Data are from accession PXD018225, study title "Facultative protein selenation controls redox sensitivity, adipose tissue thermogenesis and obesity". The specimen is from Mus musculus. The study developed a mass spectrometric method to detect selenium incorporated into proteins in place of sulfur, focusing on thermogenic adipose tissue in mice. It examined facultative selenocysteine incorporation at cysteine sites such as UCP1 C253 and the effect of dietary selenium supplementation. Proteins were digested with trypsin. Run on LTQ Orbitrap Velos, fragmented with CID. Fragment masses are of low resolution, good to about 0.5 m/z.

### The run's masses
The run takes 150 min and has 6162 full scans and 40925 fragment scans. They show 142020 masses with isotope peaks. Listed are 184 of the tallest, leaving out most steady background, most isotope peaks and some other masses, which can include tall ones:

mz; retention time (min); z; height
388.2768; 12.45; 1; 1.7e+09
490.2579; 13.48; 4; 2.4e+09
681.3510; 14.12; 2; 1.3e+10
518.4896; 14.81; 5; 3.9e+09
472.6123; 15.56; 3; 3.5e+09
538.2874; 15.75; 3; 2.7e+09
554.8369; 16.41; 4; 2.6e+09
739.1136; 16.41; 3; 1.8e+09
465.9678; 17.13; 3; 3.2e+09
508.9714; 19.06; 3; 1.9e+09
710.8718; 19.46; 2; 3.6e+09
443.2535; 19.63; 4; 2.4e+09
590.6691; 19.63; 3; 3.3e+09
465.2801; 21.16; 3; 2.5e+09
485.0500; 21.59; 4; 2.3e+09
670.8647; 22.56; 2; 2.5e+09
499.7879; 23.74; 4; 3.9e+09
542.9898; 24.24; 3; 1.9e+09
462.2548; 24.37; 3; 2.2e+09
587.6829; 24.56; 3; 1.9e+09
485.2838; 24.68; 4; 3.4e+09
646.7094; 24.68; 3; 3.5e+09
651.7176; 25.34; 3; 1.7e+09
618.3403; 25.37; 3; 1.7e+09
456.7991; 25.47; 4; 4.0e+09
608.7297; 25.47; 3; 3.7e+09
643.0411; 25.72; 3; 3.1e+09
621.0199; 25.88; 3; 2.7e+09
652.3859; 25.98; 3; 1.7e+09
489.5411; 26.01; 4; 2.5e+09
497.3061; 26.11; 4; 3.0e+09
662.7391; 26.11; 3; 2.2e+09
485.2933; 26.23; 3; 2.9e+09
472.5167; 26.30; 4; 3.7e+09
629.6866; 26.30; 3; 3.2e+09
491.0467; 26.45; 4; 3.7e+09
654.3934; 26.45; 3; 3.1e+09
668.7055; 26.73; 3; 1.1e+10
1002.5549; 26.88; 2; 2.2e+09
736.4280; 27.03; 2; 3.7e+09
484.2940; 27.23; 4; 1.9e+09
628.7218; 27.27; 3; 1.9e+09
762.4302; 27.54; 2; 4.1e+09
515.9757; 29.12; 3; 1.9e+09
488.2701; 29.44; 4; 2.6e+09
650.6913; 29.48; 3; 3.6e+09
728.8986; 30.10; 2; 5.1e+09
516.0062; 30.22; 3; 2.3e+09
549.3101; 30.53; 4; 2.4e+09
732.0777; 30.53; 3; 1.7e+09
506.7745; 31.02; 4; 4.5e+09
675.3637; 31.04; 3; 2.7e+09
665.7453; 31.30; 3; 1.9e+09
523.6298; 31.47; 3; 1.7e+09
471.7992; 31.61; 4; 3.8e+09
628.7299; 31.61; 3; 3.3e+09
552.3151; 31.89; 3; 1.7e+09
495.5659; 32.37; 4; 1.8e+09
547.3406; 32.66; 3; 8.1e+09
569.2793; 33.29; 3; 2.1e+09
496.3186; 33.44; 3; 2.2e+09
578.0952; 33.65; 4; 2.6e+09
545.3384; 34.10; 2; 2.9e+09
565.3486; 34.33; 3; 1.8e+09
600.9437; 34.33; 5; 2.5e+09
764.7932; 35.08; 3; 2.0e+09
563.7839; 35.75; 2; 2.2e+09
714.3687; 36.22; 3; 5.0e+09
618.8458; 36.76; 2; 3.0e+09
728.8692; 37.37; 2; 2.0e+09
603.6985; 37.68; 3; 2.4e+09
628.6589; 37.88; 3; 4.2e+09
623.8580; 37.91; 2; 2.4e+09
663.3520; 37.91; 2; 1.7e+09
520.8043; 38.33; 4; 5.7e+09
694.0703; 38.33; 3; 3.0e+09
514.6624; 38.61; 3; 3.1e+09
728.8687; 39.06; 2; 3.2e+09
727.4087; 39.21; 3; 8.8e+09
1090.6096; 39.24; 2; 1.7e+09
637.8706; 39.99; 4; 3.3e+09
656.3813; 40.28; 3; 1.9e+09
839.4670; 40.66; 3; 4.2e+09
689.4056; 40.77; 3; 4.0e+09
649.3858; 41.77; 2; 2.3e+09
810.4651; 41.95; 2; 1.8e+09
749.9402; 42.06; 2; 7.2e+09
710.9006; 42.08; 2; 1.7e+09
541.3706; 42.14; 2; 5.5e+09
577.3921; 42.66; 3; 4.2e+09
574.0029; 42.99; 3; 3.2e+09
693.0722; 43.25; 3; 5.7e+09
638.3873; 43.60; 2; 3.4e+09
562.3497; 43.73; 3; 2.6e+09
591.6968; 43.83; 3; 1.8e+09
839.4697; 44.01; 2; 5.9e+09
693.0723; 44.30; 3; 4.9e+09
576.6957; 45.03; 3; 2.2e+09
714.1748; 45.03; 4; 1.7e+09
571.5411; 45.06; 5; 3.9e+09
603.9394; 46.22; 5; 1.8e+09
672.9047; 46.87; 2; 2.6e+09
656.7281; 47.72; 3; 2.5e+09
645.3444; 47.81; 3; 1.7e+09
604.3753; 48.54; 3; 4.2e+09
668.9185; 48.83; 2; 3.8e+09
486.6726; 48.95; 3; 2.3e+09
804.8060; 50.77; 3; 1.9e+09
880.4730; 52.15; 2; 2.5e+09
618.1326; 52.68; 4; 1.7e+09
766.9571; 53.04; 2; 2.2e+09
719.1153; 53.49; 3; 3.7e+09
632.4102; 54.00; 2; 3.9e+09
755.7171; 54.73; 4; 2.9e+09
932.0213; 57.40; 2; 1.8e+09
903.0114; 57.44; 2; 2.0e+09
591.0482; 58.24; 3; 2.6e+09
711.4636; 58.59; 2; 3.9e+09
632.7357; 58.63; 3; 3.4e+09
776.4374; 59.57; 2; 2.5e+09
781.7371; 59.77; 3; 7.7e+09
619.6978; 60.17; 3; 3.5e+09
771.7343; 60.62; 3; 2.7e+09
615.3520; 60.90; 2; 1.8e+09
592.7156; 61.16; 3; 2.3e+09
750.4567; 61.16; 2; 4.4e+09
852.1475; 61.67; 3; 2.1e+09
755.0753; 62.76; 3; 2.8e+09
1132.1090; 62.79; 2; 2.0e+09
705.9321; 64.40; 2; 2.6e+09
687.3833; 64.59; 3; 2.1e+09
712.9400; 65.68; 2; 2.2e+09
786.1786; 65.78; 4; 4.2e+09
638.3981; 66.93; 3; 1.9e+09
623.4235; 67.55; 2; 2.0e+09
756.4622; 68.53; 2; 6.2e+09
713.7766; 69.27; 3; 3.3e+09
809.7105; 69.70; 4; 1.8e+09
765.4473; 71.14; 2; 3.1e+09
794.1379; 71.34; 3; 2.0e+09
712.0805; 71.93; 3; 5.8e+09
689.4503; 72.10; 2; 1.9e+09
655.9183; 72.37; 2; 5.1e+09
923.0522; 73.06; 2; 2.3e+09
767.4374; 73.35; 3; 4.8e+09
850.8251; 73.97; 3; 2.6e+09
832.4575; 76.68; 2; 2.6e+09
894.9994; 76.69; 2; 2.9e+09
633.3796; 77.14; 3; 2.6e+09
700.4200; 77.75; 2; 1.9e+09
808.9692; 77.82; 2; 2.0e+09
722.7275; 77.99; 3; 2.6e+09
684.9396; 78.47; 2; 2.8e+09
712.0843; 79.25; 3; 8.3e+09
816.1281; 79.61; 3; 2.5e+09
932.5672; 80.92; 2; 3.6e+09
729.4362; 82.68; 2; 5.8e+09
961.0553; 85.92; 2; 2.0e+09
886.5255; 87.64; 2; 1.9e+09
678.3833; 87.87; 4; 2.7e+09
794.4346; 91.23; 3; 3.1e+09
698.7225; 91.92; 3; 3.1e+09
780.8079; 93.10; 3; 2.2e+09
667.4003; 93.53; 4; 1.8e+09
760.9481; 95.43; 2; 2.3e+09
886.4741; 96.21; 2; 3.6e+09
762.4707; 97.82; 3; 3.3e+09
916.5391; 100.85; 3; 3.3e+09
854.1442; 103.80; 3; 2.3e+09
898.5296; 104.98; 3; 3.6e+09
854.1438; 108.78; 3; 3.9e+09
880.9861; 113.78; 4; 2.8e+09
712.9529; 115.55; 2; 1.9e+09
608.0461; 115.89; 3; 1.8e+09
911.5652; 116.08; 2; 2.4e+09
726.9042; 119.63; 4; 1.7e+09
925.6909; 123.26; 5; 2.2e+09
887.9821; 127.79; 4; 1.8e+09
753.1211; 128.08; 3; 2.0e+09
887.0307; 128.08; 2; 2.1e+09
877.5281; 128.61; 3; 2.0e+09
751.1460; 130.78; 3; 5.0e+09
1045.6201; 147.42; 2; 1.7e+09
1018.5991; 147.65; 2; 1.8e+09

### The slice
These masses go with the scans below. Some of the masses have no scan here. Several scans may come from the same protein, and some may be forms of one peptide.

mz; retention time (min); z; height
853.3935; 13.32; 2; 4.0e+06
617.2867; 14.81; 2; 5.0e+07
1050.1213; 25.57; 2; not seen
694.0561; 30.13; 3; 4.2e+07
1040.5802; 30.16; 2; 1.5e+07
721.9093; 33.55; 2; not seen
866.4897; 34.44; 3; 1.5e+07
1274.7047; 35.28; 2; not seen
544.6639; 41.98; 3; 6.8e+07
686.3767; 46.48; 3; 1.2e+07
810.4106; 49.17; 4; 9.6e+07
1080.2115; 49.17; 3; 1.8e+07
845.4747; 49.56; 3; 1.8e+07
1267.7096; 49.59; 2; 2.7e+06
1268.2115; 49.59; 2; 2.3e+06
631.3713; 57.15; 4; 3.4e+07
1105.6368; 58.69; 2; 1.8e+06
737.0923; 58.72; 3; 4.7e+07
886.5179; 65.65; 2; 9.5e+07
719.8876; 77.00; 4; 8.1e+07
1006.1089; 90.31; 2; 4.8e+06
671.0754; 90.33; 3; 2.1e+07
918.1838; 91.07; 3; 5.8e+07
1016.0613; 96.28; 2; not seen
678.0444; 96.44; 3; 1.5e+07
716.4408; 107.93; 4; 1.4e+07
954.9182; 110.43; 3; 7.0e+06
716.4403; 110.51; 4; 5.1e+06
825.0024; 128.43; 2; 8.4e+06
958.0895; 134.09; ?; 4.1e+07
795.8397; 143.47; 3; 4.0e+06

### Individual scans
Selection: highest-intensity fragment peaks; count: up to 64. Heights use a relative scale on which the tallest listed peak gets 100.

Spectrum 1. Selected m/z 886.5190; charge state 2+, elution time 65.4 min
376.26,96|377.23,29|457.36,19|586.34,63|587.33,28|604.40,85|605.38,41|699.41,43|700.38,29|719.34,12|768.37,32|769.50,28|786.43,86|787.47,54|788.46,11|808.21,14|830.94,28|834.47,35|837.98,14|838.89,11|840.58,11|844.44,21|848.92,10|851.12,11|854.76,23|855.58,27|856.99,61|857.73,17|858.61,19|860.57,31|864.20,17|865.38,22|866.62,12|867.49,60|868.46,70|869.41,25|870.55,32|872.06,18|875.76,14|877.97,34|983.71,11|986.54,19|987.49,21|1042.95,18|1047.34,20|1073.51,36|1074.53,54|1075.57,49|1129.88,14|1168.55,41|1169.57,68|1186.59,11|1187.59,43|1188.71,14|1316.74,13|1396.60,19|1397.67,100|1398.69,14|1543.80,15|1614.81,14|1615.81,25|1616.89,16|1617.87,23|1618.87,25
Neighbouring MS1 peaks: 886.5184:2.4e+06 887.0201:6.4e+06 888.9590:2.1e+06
Assignment: [+229.1629]-GGLEISVPADLDK[+229.1629] [0.99]
Protein: Utrophin (Utrn, E9Q6R7)
Marked peaks: {"376.26": "y1", "377.23": "y1 iso1", "457.36": "b3", "586.34": "b4", "604.40": "y3", "605.38": "y3 iso1", "699.41": "b5", "719.34": "y4", "786.43": "b6", "787.47": "b6 iso1", "867.49": "b7-H2O", "877.97": "parent-H2O²⁺", "986.54": "y7", "1073.51": "y8", "1168.55": "b10", "1186.59": "y9", "1396.60": "b12"}

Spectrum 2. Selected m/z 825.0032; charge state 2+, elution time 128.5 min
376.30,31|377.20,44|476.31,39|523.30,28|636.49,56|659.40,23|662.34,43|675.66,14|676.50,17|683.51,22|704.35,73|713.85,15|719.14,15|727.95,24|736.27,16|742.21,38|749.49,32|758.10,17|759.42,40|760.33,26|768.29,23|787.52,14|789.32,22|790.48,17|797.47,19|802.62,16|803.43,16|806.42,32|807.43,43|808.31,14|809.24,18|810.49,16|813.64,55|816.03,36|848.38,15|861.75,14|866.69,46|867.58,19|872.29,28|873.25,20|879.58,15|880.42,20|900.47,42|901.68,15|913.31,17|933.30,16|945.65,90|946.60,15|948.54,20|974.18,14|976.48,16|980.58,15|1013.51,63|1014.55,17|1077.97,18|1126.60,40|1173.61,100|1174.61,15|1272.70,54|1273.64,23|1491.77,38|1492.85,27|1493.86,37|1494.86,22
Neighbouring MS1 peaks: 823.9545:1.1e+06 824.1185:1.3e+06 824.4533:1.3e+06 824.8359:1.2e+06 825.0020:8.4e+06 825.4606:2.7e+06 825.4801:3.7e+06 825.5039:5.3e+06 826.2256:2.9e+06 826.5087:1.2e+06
Assignment: [+229.1629]-FVC[+125.0477]PVILFK[+229.1629] [0.99]
Protein: Phosphatidylinositol-3,5-bisphosphate 3-phosphatase MTMR14 (Mtmr14, Q8VEL2)
Marked peaks: {"376.30": "y1", "377.20": "b1", "476.31": "b2", "523.30": "y2", "636.49": "y3", "704.35": "b3", "749.49": "y4", "816.03": "parent-H2O²⁺", "900.47": "b5", "945.65": "y6", "946.60": "y6 iso1", "1013.51": "b6", "1014.55": "b6 iso1", "1126.60": "b7", "1173.61": "y7", "1174.61": "y7 iso1", "1272.70": "y8"}

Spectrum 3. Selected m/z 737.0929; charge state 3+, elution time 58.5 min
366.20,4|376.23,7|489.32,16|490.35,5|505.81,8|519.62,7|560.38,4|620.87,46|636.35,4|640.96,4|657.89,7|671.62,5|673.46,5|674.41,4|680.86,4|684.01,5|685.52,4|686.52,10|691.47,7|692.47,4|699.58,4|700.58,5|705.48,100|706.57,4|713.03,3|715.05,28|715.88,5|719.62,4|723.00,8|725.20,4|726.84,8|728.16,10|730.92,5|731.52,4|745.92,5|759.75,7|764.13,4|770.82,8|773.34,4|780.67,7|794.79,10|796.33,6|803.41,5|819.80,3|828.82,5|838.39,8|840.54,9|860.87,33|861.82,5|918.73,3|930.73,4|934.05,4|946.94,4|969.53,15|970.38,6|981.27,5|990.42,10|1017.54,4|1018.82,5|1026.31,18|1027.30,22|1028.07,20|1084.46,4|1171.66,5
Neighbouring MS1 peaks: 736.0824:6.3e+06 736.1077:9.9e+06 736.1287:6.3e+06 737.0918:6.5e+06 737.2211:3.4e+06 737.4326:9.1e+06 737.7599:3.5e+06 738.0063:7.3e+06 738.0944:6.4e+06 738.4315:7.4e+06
Assignment: [+229.1629]-SGK[+229.1629]PPISDMFSDLK[+229.1629] [0.99]
Protein: Utrophin (Utrn, E9Q6R7)
Marked peaks: {"376.23": "y1", "489.32": "y2", "490.35": "y2 iso1", "620.87": "b8²⁺", "686.52": "b9²⁺", "731.52": "b3", "794.79": "b11-H2O²⁺ or b11-NH3²⁺", "803.41": "b11²⁺", "838.39": "y5", "860.87": "b12²⁺", "969.53": "y6", "970.38": "y6 iso1", "1084.46": "y7", "1171.66": "y8"}

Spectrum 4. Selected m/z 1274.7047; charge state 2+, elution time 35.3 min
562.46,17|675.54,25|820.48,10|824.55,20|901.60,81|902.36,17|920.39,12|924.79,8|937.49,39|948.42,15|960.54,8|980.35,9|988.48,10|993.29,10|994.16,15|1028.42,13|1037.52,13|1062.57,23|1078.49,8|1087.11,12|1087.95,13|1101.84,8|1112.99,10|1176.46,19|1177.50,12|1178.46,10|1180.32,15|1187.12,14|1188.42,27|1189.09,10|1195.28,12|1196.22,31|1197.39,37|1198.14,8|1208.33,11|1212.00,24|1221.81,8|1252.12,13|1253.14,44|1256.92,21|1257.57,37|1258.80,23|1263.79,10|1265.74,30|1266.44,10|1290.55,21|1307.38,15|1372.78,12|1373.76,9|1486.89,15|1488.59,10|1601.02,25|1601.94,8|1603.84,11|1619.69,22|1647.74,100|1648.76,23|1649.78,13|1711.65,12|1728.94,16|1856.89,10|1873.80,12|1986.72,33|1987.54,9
Assignment: [+229.1629]-SC[+125.0477]FQQNNNK[+229.1629]PEISVK[+229.1629] [0.99]
Protein: Utrophin (Utrn, E9Q6R7)
Marked peaks: {"562.46": "y3", "675.54": "y4", "820.48": "b4", "824.55": "b9²⁺", "901.60": "y6", "920.39": "a5", "937.49": "b11²⁺", "948.42": "b5", "1037.52": "b13²⁺", "1062.57": "b6", "1087.11": "b14²⁺", "1176.46": "b7", "1177.50": "b7 iso1", "1265.74": "parent-H2O²⁺", "1290.55": "b8", "1372.78": "y8", "1373.76": "y8 iso1", "1486.89": "y9", "1601.02": "y10", "1601.94": "y10 iso1", "1647.74": "b9", "1648.76": "b9 iso1", "1728.94": "y11", "1856.89": "b11-NH3 or y12", "1873.80": "b11", "1986.72": "b12", "1987.54": "b12 iso1"}

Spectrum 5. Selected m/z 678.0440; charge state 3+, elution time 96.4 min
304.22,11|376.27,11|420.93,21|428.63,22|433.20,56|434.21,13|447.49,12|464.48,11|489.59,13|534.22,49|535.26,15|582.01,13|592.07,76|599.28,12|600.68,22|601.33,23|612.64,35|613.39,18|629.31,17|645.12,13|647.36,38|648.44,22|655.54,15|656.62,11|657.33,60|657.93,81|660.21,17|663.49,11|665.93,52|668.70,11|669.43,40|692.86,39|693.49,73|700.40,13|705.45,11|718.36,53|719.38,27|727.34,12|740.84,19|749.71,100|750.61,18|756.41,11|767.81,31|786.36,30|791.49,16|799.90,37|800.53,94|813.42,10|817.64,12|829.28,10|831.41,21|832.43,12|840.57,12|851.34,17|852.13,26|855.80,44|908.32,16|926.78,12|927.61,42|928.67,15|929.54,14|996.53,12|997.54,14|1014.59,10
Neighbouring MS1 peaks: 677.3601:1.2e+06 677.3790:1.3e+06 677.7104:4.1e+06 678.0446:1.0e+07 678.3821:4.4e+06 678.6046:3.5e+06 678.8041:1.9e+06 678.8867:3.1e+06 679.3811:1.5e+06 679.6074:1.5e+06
Assignment: [+229.1629]-QLQQLSSWLALTEER at M+1 [0.99]
Protein: Utrophin (Utrn, E9Q6R7)
Marked peaks: {"304.22": "y2", "433.20": "y3", "434.21": "y3 iso1", "534.22": "y4", "535.26": "y4 iso1", "599.28": "b3", "601.33": "b8²⁺", "629.31": "y5-H2O", "647.36": "y5", "657.33": "b9²⁺", "692.86": "b10²⁺", "700.40": "y6-H2O", "718.36": "y6", "719.38": "y6 iso1", "727.34": "b4", "749.71": "b11²⁺", "799.90": "b12²⁺", "831.41": "y7", "832.43": "y7 iso1", "840.57": "b5", "927.61": "b6", "928.67": "b6 iso1", "996.53": "b7-H2O", "1014.59": "b7"}

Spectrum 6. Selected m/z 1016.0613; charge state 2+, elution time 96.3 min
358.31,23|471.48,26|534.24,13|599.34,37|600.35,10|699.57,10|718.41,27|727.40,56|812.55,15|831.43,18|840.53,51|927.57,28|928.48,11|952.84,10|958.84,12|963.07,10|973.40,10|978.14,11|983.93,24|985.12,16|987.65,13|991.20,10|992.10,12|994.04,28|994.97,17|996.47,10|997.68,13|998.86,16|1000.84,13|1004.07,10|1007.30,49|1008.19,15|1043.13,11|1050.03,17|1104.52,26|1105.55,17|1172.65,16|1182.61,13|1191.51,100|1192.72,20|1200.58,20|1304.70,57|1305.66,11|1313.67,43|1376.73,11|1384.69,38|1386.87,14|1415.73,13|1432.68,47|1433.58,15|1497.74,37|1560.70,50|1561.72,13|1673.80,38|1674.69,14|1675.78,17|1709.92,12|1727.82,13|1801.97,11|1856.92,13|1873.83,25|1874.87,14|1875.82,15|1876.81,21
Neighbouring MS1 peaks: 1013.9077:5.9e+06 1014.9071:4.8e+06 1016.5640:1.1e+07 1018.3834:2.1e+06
Assignment: [+229.1629]-QLQQLSSWLALTEER [0.99]
Protein: Utrophin (Utrn, E9Q6R7)
Marked peaks: {"358.31": "b1", "471.48": "b2", "534.24": "y4", "599.34": "b3", "600.35": "b3 iso1", "718.41": "y6", "727.40": "b4", "812.55": "a5", "831.43": "y7", "840.53": "b5", "927.57": "b6", "928.48": "b6 iso1", "996.47": "b7-H2O", "1007.30": "parent-H2O²⁺", "1104.52": "y9", "1105.55": "y9 iso1", "1172.65": "a8", "1182.61": "b8-H2O", "1191.51": "y10", "1200.58": "b8", "1304.70": "y11", "1305.66": "y11 iso1", "1313.67": "b9", "1384.69": "b10", "1415.73": "y12-NH3", "1432.68": "y12", "1433.58": "y12 iso1", "1497.74": "b11", "1560.70": "y13", "1561.72": "y13 iso1", "1673.80": "y14", "1674.69": "y14 iso1", "1709.92": "b13-H2O", "1727.82": "b13", "1856.92": "b14"}

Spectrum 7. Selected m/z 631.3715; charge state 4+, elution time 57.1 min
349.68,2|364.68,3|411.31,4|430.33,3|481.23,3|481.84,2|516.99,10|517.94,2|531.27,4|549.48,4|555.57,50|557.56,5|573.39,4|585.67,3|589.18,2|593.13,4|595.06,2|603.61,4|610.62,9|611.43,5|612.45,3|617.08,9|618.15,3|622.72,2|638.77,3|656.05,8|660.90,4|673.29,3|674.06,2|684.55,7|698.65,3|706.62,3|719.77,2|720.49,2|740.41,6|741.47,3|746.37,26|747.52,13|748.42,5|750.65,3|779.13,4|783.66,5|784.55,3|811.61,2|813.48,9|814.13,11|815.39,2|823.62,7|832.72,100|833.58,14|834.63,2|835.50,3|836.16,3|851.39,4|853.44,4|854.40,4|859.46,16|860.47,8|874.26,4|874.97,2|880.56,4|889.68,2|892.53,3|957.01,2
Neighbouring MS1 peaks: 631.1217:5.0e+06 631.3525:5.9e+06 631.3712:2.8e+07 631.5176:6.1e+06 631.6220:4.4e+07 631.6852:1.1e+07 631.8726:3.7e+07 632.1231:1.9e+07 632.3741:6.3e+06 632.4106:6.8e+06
Assignment: [+229.1629]-LGMSQIPQK[+229.1629]DLLETVHVR [0.99]
Protein: Utrophin (Utrn, E9Q6R7)
Marked peaks: {"411.31": "y3", "531.27": "b3", "555.57": "y12³⁺", "740.41": "y6", "741.47": "y6 iso1", "746.37": "b5", "747.52": "b5 iso1", "832.72": "y12²⁺", "853.44": "y7", "859.46": "b6", "860.47": "b6 iso1"}

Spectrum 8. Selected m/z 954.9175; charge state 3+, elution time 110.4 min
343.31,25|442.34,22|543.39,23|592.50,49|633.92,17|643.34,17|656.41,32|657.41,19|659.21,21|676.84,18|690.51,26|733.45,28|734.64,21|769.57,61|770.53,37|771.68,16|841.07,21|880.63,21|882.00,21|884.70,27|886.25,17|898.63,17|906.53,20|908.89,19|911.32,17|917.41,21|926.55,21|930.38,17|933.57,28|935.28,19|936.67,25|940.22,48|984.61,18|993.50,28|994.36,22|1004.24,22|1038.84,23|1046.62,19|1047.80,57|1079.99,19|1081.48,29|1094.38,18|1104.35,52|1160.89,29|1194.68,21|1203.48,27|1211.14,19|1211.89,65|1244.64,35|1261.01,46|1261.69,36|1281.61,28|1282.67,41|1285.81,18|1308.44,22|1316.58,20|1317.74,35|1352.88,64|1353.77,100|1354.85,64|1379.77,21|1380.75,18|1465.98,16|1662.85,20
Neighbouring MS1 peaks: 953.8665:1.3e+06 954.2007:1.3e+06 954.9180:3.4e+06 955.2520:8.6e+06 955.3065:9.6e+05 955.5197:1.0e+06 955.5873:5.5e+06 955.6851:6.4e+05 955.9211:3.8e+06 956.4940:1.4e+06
Assignment: [+229.1629]-LVTLISQQATLLASNEAFK[+229.1629]K[+229.1629] [0.99]
Protein: B-cell receptor-associated protein 31 (Bcap31, Q61335)
Marked peaks: {"343.31": "b1", "442.34": "b2", "543.39": "b3", "592.50": "b9²⁺", "633.92": "b10-H2O²⁺", "643.34": "b10²⁺", "656.41": "b4", "676.84": "y8²⁺", "690.51": "b11-H2O²⁺", "733.45": "y2", "769.57": "b5", "770.53": "b5 iso1", "880.63": "y3", "933.57": "y4-H2O", "940.22": "y13²⁺", "984.61": "b7", "1004.24": "y14²⁺", "1047.80": "y15²⁺", "1104.35": "y16²⁺", "1160.89": "y17²⁺", "1194.68": "y6", "1211.14": "y18²⁺", "1244.64": "b19²⁺", "1261.01": "y19²⁺", "1281.61": "y7", "1352.88": "y8", "1379.77": "b11-H2O", "1380.75": "b11-H2O iso1", "1465.98": "y9"}

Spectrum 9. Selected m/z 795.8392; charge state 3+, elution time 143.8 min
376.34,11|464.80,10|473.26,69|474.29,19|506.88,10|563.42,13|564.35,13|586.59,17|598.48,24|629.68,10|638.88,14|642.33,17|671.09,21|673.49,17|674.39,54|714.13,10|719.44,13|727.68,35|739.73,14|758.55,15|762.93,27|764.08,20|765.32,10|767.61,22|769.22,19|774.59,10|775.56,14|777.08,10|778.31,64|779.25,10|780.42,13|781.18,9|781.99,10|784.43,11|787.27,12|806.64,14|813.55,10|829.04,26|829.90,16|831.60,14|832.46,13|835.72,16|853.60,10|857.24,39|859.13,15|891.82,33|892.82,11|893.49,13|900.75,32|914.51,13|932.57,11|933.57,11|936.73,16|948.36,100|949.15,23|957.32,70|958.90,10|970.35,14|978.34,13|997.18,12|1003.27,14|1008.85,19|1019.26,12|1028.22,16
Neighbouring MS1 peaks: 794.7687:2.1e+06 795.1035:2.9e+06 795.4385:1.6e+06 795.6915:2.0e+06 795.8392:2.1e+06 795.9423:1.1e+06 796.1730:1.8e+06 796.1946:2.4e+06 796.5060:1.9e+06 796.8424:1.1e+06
Assignment: [+229.1629]-K[+229.1629]LLDLLEGLTGTSLPK[+229.1629] [0.99]
Protein: Utrophin (Utrn, E9Q6R7)
Marked peaks: {"376.34": "y1", "473.26": "y2", "474.29": "y2 iso1", "586.59": "y3", "671.09": "b8²⁺", "673.49": "y4", "727.68": "b9²⁺", "774.59": "y5", "778.31": "b10²⁺", "787.27": "y13²⁺", "806.64": "b11²⁺", "813.55": "b3 or y6-H2O", "831.60": "y6", "857.24": "b12²⁺", "900.75": "b13²⁺", "932.57": "y7", "948.36": "b14-H2O²⁺", "957.32": "b14²⁺"}

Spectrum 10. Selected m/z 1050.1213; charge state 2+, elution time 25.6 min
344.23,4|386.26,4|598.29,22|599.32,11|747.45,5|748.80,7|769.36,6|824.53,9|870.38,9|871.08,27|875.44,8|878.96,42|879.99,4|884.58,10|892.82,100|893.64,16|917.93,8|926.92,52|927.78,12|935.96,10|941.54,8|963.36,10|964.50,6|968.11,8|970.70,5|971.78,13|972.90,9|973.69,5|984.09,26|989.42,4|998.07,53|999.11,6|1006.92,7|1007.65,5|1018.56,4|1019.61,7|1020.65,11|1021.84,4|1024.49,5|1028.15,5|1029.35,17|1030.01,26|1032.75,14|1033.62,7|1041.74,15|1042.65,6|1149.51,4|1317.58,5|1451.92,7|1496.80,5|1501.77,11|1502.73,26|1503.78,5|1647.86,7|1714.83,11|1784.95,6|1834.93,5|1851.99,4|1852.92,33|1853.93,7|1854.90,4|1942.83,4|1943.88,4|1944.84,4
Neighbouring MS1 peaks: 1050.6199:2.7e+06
Assignment: no peptide assigned

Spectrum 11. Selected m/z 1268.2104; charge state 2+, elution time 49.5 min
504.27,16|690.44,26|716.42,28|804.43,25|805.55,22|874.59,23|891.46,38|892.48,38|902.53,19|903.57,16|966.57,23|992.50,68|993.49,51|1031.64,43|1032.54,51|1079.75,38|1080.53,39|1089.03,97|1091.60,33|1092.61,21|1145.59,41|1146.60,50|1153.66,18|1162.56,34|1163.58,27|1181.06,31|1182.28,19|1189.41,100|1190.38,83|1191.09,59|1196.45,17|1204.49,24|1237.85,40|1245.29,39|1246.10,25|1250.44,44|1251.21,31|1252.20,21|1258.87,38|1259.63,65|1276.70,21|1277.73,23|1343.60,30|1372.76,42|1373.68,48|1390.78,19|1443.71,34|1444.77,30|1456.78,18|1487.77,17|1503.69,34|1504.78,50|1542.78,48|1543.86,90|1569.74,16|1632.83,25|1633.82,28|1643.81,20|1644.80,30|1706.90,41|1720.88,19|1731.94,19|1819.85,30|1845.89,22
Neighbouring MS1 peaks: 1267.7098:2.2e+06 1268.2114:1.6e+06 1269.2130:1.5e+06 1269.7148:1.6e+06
Assignment: [+229.1629]-EK[+229.1629]WENLNAVTSNWQK[+229.1629] at M+1 [0.45]; else [+229.1629]-EK[+229.1629]WENLN[+0.9840]AVTSNWQK[+229.1629] [0.30]; else [+229.1629]-EK[+229.1629]WENLNAVTSN[+0.9840]WQK[+229.1629] [0.10]; else [+229.1629]-EK[+229.1629]WEN[+0.9840]LNAVTSNWQK[+229.1629] [0.10]
Protein: Utrophin (Utrn, E9Q6R7)
Marked peaks under the best match: {"504.27": "y2", "690.44": "y3", "716.42": "b2", "804.43": "y4", "874.59": "a3", "891.46": "y5", "902.53": "b3", "992.50": "y6", "993.49": "y6 iso1", "1031.64": "b4", "1091.60": "y7", "1092.61": "y7 iso1", "1145.59": "b5", "1162.56": "y8", "1163.58": "y8 iso1", "1258.87": "parent-H2O²⁺", "1276.70": "y9", "1372.76": "b7", "1443.71": "b8", "1444.77": "b8 iso1", "1503.69": "y11", "1542.78": "b9", "1632.83": "y12", "1633.82": "y12 iso1", "1643.81": "b10"}

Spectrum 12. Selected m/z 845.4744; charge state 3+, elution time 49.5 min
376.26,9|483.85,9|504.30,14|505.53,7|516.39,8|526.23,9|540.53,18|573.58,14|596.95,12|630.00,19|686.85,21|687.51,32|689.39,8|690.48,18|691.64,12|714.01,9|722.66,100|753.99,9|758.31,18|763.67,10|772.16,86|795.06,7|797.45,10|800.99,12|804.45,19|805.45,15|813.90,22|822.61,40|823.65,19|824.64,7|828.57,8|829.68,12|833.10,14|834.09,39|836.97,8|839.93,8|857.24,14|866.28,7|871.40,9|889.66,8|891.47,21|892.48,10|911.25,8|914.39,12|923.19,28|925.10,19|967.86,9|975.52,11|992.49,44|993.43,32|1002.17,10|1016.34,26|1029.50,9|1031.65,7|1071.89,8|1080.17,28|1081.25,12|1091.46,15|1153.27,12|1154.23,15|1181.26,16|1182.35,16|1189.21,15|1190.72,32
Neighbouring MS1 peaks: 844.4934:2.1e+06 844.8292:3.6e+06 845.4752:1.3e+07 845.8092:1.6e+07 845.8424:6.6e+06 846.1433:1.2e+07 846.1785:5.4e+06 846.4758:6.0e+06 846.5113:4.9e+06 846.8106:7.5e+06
Assignment: [+229.1629]-EK[+229.1629]WENLNAVTSNWQK[+229.1629] [0.99]
Protein: Utrophin (Utrn, E9Q6R7)
Marked peaks: {"376.26": "y1", "504.30": "y2", "516.39": "b4²⁺", "630.00": "b6²⁺ or y9-H2O²⁺", "690.48": "y3", "722.66": "b8²⁺", "772.16": "b9²⁺", "804.45": "y4", "822.61": "b10²⁺", "866.28": "b11²⁺", "891.47": "y5", "892.48": "y5 iso1", "923.19": "b12²⁺", "975.52": "y6-NH3", "992.49": "y6", "993.43": "y6 iso1", "1016.34": "b13²⁺", "1031.65": "b4"}

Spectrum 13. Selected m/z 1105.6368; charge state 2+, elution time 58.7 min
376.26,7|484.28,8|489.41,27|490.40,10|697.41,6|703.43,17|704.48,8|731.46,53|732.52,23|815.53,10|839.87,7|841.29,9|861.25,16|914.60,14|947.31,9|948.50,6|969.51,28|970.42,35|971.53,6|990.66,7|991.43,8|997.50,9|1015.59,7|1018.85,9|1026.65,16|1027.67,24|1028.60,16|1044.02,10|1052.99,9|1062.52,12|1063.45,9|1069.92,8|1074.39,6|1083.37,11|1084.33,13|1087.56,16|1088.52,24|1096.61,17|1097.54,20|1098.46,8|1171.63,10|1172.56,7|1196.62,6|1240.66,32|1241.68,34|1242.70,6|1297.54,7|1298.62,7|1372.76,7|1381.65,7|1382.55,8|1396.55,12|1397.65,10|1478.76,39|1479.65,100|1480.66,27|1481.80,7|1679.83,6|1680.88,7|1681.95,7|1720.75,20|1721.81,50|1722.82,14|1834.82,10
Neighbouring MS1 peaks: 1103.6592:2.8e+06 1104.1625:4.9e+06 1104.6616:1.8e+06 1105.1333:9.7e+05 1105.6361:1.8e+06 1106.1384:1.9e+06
Assignment: [+229.1629]-SGK[+229.1629]PPISDMFSDLK[+229.1629] at M+1 [0.99]
Protein: Utrophin (Utrn, E9Q6R7)
Marked peaks: {"376.26": "y1", "489.41": "y2", "490.40": "y2 iso1", "703.43": "a3", "731.46": "b3", "732.52": "b3 iso1", "861.25": "b12²⁺", "947.31": "y13²⁺", "969.51": "y6", "1084.33": "y7", "1171.63": "y8", "1172.56": "y8 iso1", "1240.66": "b8", "1381.65": "y10", "1478.76": "y11", "1720.75": "b12"}

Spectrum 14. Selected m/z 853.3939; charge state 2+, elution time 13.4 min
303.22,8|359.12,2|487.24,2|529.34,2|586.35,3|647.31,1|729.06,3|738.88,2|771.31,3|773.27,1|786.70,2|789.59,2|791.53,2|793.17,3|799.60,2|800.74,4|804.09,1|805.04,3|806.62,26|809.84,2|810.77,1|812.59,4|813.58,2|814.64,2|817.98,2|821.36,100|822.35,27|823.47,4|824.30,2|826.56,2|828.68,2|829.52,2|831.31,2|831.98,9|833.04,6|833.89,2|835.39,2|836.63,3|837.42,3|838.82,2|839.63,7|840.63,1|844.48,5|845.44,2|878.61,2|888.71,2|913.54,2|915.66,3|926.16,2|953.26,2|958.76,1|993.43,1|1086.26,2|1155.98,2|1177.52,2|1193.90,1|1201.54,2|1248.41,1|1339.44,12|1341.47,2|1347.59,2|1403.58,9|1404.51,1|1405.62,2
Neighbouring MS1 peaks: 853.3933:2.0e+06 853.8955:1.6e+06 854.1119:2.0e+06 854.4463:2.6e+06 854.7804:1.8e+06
Assignment: [+229.1629]-EVAGPTEM[+15.9949]C[+125.0477]DQR [0.90]
Protein: Utrophin (Utrn, E9Q6R7)
Marked peaks: {"303.22": "y2", "359.12": "b1", "529.34": "b3", "586.35": "b4", "793.17": "y5", "844.48": "parent-H2O²⁺", "913.54": "b7", "1403.58": "b10", "1404.51": "b10 iso1"}

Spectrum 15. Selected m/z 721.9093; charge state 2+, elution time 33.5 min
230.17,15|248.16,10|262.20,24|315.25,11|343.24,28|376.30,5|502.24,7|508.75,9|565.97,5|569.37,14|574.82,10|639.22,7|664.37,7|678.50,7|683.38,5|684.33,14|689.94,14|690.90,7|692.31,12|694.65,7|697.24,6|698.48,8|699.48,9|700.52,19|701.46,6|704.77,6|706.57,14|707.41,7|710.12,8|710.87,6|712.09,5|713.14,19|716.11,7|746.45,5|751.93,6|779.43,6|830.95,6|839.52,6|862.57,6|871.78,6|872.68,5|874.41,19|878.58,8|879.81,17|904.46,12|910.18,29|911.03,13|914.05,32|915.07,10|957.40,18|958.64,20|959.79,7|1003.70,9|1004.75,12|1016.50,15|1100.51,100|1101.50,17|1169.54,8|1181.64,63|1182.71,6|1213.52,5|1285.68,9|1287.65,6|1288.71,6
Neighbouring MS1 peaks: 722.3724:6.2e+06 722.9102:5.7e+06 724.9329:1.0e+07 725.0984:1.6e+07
Assignment: [+229.1629]-LPEPIVSTDSR [0.99]
Protein: Bone morphogenetic protein 1 (Bmp1, P98063)
Marked peaks: {"262.20": "y2", "315.25": "a1", "343.24": "b1", "502.24": "y9²⁺", "569.37": "b3", "664.37": "y6", "713.14": "parent-H2O²⁺", "779.43": "b5", "874.41": "y8", "878.58": "b6", "1100.51": "y10", "1101.50": "y10 iso1", "1181.64": "b9", "1182.71": "b9 iso1"}

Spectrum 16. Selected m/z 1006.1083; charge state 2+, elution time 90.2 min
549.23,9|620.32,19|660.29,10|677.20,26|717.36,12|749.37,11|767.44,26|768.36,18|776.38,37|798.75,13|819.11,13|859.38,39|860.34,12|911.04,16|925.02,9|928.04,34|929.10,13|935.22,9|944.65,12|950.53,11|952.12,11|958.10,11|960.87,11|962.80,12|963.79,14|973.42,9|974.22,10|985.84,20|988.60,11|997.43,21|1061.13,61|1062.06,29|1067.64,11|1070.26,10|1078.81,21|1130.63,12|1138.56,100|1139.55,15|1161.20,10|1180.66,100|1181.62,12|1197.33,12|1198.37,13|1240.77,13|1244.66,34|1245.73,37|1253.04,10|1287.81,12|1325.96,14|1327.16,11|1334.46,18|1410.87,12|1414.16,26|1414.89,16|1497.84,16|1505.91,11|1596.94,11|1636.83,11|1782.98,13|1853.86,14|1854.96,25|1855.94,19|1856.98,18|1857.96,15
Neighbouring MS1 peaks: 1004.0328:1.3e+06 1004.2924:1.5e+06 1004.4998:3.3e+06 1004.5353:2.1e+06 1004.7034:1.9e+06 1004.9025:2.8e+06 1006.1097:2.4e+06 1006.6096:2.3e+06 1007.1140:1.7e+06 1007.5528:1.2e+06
Assignment: [+229.1629]-WVSGIK[+229.1629]DFLMK[+229.1629] [0.90]
Protein: Utrophin (Utrn, E9Q6R7)
Marked peaks: {"620.32": "y3", "677.20": "y7²⁺", "749.37": "y4-H2O or y9²⁺", "767.44": "y4", "798.75": "y10²⁺", "1244.66": "b7"}

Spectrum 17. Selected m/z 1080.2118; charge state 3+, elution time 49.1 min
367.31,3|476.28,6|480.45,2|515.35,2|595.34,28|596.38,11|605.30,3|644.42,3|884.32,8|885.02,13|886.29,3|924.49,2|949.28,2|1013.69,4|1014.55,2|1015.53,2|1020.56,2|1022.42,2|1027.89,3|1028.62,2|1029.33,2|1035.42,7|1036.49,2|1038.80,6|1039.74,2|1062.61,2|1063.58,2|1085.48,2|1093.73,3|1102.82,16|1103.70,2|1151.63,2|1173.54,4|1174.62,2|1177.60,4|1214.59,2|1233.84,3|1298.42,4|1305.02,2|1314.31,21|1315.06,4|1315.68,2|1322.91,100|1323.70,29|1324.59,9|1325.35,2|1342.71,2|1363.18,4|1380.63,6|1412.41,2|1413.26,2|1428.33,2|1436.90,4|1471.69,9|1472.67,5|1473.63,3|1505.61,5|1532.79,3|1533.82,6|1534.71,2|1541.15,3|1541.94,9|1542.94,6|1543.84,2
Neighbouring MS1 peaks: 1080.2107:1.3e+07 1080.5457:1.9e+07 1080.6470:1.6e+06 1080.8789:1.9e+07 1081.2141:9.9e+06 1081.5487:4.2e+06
Assignment: [+229.1629]-HLDPNNDEK[+229.1629]MDEEQAQIEEVLQR [0.99]
Protein: Utrophin (Utrn, E9Q6R7)
Marked peaks: {"367.31": "b1", "480.45": "b2", "595.34": "b3", "596.38": "b3 iso1", "644.42": "y5", "884.32": "b11²⁺", "886.29": "y7", "1013.69": "b13²⁺", "1035.42": "b7", "1036.49": "b7 iso1", "1085.48": "y9", "1102.82": "y16²⁺", "1233.84": "b17²⁺", "1322.91": "y20²⁺", "1342.71": "y11", "1412.41": "b20²⁺", "1436.90": "y22²⁺", "1471.69": "y12", "1472.67": "y12 iso1", "1532.79": "b22²⁺"}

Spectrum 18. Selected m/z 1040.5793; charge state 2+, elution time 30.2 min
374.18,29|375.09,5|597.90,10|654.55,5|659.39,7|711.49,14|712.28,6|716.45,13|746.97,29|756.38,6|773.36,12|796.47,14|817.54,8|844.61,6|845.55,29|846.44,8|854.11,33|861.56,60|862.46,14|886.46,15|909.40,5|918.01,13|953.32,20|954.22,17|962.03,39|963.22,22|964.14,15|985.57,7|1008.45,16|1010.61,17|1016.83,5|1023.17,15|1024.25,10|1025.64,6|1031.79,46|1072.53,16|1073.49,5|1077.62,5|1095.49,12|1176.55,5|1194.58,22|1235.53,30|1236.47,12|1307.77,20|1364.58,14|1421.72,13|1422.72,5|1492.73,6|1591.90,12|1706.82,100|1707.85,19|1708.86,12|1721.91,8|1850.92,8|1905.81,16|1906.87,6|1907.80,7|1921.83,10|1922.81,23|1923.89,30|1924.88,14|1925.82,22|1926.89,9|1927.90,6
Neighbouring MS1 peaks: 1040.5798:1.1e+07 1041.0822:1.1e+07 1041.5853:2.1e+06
Assignment: [+229.1629]-EK[+229.1629]EYSVLNAVDQAR [0.99]
Protein: Utrophin (Utrn, E9Q6R7)
Marked peaks: {"374.18": "y3", "375.09": "y3 iso1", "654.55": "b7²⁺", "659.39": "y6", "711.49": "b8²⁺", "716.45": "b2", "746.97": "b9²⁺", "756.38": "y7-NH3", "773.36": "y7", "796.47": "b10²⁺", "817.54": "a3", "845.55": "b3", "846.44": "b3 iso1", "854.11": "b11²⁺", "861.56": "y13²⁺", "886.46": "y8", "918.01": "b12²⁺", "985.57": "y9", "1008.45": "b4", "1031.79": "parent-H2O²⁺", "1072.53": "y10", "1073.49": "y10 iso1", "1077.62": "b5-H2O", "1095.49": "b5", "1176.55": "b6-H2O", "1194.58": "b6", "1235.53": "y11", "1236.47": "y11 iso1", "1307.77": "b7", "1364.58": "y12", "1421.72": "b8", "1422.72": "b8 iso1", "1492.73": "b9", "1591.90": "b10", "1706.82": "b11", "1707.85": "b11 iso1", "1721.91": "y13", "1905.81": "b13", "1906.87": "b13 iso1"}

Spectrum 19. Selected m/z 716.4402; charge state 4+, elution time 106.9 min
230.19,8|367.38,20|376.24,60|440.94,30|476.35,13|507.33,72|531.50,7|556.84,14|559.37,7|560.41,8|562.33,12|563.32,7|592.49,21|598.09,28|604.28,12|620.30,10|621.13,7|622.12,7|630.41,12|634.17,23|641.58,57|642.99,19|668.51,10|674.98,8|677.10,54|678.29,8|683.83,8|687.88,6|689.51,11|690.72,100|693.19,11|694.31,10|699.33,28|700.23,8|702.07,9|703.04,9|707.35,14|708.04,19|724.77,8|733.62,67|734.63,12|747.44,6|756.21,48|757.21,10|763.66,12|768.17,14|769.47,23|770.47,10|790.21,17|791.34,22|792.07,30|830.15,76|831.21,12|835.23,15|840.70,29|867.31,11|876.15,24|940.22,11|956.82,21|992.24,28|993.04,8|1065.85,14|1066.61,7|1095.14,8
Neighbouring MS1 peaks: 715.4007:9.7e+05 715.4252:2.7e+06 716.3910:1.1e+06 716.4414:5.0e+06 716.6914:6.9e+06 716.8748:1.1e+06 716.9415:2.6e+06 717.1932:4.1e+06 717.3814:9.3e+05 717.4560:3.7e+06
The same neutral mass as scan 8, at another charge, but 3 min earlier. The peaks in common include that scan's b5, b10²⁺, y2, y8²⁺ and y13²⁺.
Assignment: [+229.1629]-LVTLISQQATLLASNEAFK[+229.1629]K[+229.1629] [0.99]
Protein: B-cell receptor-associated protein 31 (Bcap31, Q61335)
Marked peaks: {"367.38": "y2²⁺", "376.24": "y1", "440.94": "y3²⁺", "476.35": "y4²⁺", "598.09": "y6²⁺", "641.58": "y7²⁺", "642.99": "b10²⁺", "677.10": "y8²⁺", "690.72": "b11-H2O²⁺", "699.33": "b11²⁺", "733.62": "y2", "734.63": "y2 iso1", "756.21": "b12²⁺", "769.47": "b5", "770.47": "b5 iso1", "790.21": "y10²⁺", "791.34": "b13²⁺", "835.23": "b14²⁺", "840.70": "y11²⁺", "876.15": "y12²⁺", "940.22": "y13²⁺", "956.82": "b16²⁺", "992.24": "b17²⁺", "1065.85": "b18²⁺", "1095.14": "y16-H2O²⁺"}

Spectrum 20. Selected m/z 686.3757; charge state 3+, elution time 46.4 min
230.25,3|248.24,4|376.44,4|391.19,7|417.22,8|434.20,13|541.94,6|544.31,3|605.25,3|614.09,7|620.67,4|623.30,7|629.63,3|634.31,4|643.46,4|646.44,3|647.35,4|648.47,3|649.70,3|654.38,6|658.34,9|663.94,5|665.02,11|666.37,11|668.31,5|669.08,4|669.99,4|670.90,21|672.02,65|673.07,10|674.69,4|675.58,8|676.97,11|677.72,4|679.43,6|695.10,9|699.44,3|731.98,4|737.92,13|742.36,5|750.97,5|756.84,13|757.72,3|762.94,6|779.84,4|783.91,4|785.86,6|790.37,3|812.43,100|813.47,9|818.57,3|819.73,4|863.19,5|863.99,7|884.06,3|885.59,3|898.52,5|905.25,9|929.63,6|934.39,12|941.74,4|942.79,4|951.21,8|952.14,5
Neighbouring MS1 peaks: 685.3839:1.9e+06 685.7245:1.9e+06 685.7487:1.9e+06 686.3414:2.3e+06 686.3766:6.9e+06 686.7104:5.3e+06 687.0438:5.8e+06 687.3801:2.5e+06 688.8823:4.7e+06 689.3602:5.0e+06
Assignment: [+229.1629]-FGPGVAFRAPSIHGGSGGR at M+1 [0.50]
Marked peaks: {"434.20": "b2", "812.43": "b14²⁺ or y17²⁺"}

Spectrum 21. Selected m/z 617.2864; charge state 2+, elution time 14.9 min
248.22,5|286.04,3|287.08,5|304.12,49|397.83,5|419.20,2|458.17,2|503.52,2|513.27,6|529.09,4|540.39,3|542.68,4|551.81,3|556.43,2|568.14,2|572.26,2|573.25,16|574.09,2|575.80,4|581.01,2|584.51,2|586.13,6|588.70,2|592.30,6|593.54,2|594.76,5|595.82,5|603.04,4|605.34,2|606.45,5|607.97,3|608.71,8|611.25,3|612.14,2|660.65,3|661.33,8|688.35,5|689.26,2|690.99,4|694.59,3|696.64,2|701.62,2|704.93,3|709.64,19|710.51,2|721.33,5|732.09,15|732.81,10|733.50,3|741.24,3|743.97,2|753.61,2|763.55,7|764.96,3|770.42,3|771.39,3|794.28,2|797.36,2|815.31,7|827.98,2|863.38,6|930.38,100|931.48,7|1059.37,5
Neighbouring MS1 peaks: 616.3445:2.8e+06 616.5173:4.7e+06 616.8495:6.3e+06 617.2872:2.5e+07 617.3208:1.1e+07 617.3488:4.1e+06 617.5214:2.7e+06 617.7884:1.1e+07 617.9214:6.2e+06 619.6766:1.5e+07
Assignment: [+229.1629]-C[+125.0477]DLEDER [0.95]
Protein: Ras-related protein Rap-1b (Rap1b, Q99JI6) (or a close relative)
Marked peaks: {"287.08": "y2-NH3", "304.12": "y2", "419.20": "y3", "458.17": "b1", "573.25": "b2", "574.09": "b2 iso1", "661.33": "y5", "797.36": "b4-H2O", "815.31": "b4", "930.38": "b5", "931.48": "b5 iso1", "1059.37": "b6"}

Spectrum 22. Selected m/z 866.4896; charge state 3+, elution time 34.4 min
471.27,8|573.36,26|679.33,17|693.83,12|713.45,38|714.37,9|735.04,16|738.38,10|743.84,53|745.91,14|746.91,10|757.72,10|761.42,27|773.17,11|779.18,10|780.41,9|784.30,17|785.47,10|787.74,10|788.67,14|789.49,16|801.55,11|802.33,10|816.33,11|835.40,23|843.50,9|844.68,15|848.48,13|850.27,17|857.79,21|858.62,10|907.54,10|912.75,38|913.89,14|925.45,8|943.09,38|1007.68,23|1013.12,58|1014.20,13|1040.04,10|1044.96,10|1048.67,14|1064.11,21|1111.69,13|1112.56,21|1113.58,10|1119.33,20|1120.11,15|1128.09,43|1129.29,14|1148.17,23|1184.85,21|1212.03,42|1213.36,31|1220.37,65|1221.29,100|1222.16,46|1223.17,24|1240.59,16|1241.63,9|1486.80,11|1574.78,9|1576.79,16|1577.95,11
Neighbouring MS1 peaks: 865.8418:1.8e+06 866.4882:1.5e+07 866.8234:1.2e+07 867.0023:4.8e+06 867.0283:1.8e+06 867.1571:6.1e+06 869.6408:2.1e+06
Assignment: [+229.1629]-LQLEAQAQEVQK[+229.1629]AEAQAQR [0.99]
Protein: Small ribosomal subunit protein mS26 (Mrps26, Q80ZS3)
Marked peaks: {"471.27": "b2", "573.36": "y5", "679.33": "y10²⁺", "713.45": "b4", "714.37": "b4 iso1", "743.84": "y11²⁺", "784.30": "b5", "785.47": "b5 iso1", "843.50": "y13²⁺", "907.54": "y14²⁺", "912.75": "b6 or b12²⁺", "943.09": "y15²⁺", "1007.68": "y16²⁺", "1013.12": "b14²⁺", "1048.67": "b15²⁺", "1064.11": "y17²⁺", "1111.69": "b8", "1112.56": "b16²⁺ or y8-H2O", "1128.09": "y18²⁺", "1148.17": "b17²⁺", "1212.03": "b18²⁺", "1240.59": "b9", "1241.63": "b9 iso1", "1486.80": "y11"}

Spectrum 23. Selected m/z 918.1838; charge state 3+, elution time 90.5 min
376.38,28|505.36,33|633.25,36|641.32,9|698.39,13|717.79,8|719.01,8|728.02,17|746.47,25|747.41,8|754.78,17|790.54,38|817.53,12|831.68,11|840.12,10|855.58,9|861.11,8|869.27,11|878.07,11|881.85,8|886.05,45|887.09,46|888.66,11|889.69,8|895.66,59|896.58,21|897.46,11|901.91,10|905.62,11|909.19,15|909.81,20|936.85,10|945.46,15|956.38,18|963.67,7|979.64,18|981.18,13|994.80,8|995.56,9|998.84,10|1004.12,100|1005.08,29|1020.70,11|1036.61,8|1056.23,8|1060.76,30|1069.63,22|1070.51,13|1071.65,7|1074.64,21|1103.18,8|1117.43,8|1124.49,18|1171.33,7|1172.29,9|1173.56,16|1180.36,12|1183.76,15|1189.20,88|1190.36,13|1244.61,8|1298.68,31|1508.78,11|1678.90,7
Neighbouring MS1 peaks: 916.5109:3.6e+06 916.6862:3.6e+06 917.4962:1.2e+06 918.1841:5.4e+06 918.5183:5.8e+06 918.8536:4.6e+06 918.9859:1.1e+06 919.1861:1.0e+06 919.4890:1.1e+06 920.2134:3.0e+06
Assignment: [+229.1629]-AAQASLNALNDPIAVEQALQEK[+229.1629] [0.99]
Protein: Utrophin (Utrn, E9Q6R7)
Marked peaks: {"376.38": "y1", "505.36": "y2", "633.25": "y3", "641.32": "b5-NH3 or b11-H2O²⁺", "698.39": "b12²⁺", "728.02": "y11²⁺", "746.47": "y4", "747.41": "y4 iso1", "754.78": "b13²⁺", "790.54": "b14²⁺", "817.53": "y5", "840.12": "b15²⁺", "895.66": "b16-H2O²⁺", "945.46": "y6", "956.38": "b8", "1004.12": "b18²⁺", "1060.76": "b19²⁺", "1069.63": "b9", "1070.51": "b9 iso1", "1074.64": "y7", "1124.49": "b20²⁺", "1173.56": "y8", "1180.36": "b21-H2O²⁺", "1183.76": "b10", "1189.20": "b21²⁺", "1244.61": "y9", "1298.68": "b11", "1508.78": "b13", "1678.90": "b15"}

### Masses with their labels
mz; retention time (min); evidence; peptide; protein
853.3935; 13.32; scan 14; [+229.1629]-EVAGPTEM[+15.9949]C[+125.0477]DQR; Utrn
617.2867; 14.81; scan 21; [+229.1629]-C[+125.0477]DLEDER; Rap1b (or a close relative)
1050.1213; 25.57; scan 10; unassigned; -
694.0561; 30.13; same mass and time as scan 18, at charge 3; [+229.1629]-EK[+229.1629]EYSVLNAVDQAR; Utrn
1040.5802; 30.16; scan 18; [+229.1629]-EK[+229.1629]EYSVLNAVDQAR; Utrn
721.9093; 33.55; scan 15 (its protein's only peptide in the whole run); [+229.1629]-LPEPIVSTDSR; Bmp1 (rests on one peptide)
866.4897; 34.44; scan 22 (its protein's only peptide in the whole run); [+229.1629]-LQLEAQAQEVQK[+229.1629]AEAQAQR; Mrps26 (rests on one peptide)
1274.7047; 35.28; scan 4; [+229.1629]-SC[+125.0477]FQQNNNK[+229.1629]PEISVK[+229.1629]; Utrn
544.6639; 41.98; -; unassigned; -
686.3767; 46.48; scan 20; [+229.1629]-FGPGVAFRAPSIHGGSGGR at M+1 (uncertain); -
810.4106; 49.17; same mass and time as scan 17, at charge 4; [+229.1629]-HLDPNNDEK[+229.1629]MDEEQAQIEEVLQR; Utrn
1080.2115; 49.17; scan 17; [+229.1629]-HLDPNNDEK[+229.1629]MDEEQAQIEEVLQR; Utrn
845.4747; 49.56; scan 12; [+229.1629]-EK[+229.1629]WENLNAVTSNWQK[+229.1629]; Utrn
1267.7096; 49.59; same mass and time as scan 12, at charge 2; [+229.1629]-EK[+229.1629]WENLNAVTSNWQK[+229.1629]; Utrn
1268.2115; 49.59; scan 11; [+229.1629]-EK[+229.1629]WENLNAVTSNWQK[+229.1629] at M+1 (uncertain); Utrn
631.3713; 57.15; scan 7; [+229.1629]-LGMSQIPQK[+229.1629]DLLETVHVR; Utrn
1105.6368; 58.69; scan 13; [+229.1629]-SGK[+229.1629]PPISDMFSDLK[+229.1629] at M+1; Utrn
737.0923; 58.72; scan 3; [+229.1629]-SGK[+229.1629]PPISDMFSDLK[+229.1629]; Utrn
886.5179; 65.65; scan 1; [+229.1629]-GGLEISVPADLDK[+229.1629]; Utrn
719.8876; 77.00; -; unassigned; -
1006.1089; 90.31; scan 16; [+229.1629]-WVSGIK[+229.1629]DFLMK[+229.1629]; Utrn
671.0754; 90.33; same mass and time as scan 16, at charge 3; [+229.1629]-WVSGIK[+229.1629]DFLMK[+229.1629]; Utrn
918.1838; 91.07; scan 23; [+229.1629]-AAQASLNALNDPIAVEQALQEK[+229.1629]; Utrn
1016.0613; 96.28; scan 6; [+229.1629]-QLQQLSSWLALTEER; Utrn
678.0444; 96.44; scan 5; [+229.1629]-QLQQLSSWLALTEER at M+1; Utrn
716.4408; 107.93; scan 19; [+229.1629]-LVTLISQQATLLASNEAFK[+229.1629]K[+229.1629]; Bcap31
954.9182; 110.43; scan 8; [+229.1629]-LVTLISQQATLLASNEAFK[+229.1629]K[+229.1629]; Bcap31
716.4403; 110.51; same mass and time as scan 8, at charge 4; [+229.1629]-LVTLISQQATLLASNEAFK[+229.1629]K[+229.1629]; Bcap31
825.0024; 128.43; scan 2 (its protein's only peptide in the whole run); [+229.1629]-FVC[+125.0477]PVILFK[+229.1629]; Mtmr14 (rests on one peptide)
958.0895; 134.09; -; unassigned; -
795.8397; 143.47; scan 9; [+229.1629]-K[+229.1629]LLDLLEGLTGTSLPK[+229.1629]; Utrn

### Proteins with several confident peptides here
- Scans 1, 3, 4, 5, 6, 7, 9, 11, 12, 13, 14, 16, 17, 18 and 23: 12 peptides of Utrophin (Utrn, E9Q6R7). These scans cover residues 48-61, 65-80, 426-440, 642-659, 929-950, 1031-1041, 1793-1815, 2219-2231, 2609-2622, 2668-2682, 2976-2987 and 3020-3034 of its 3430 residues.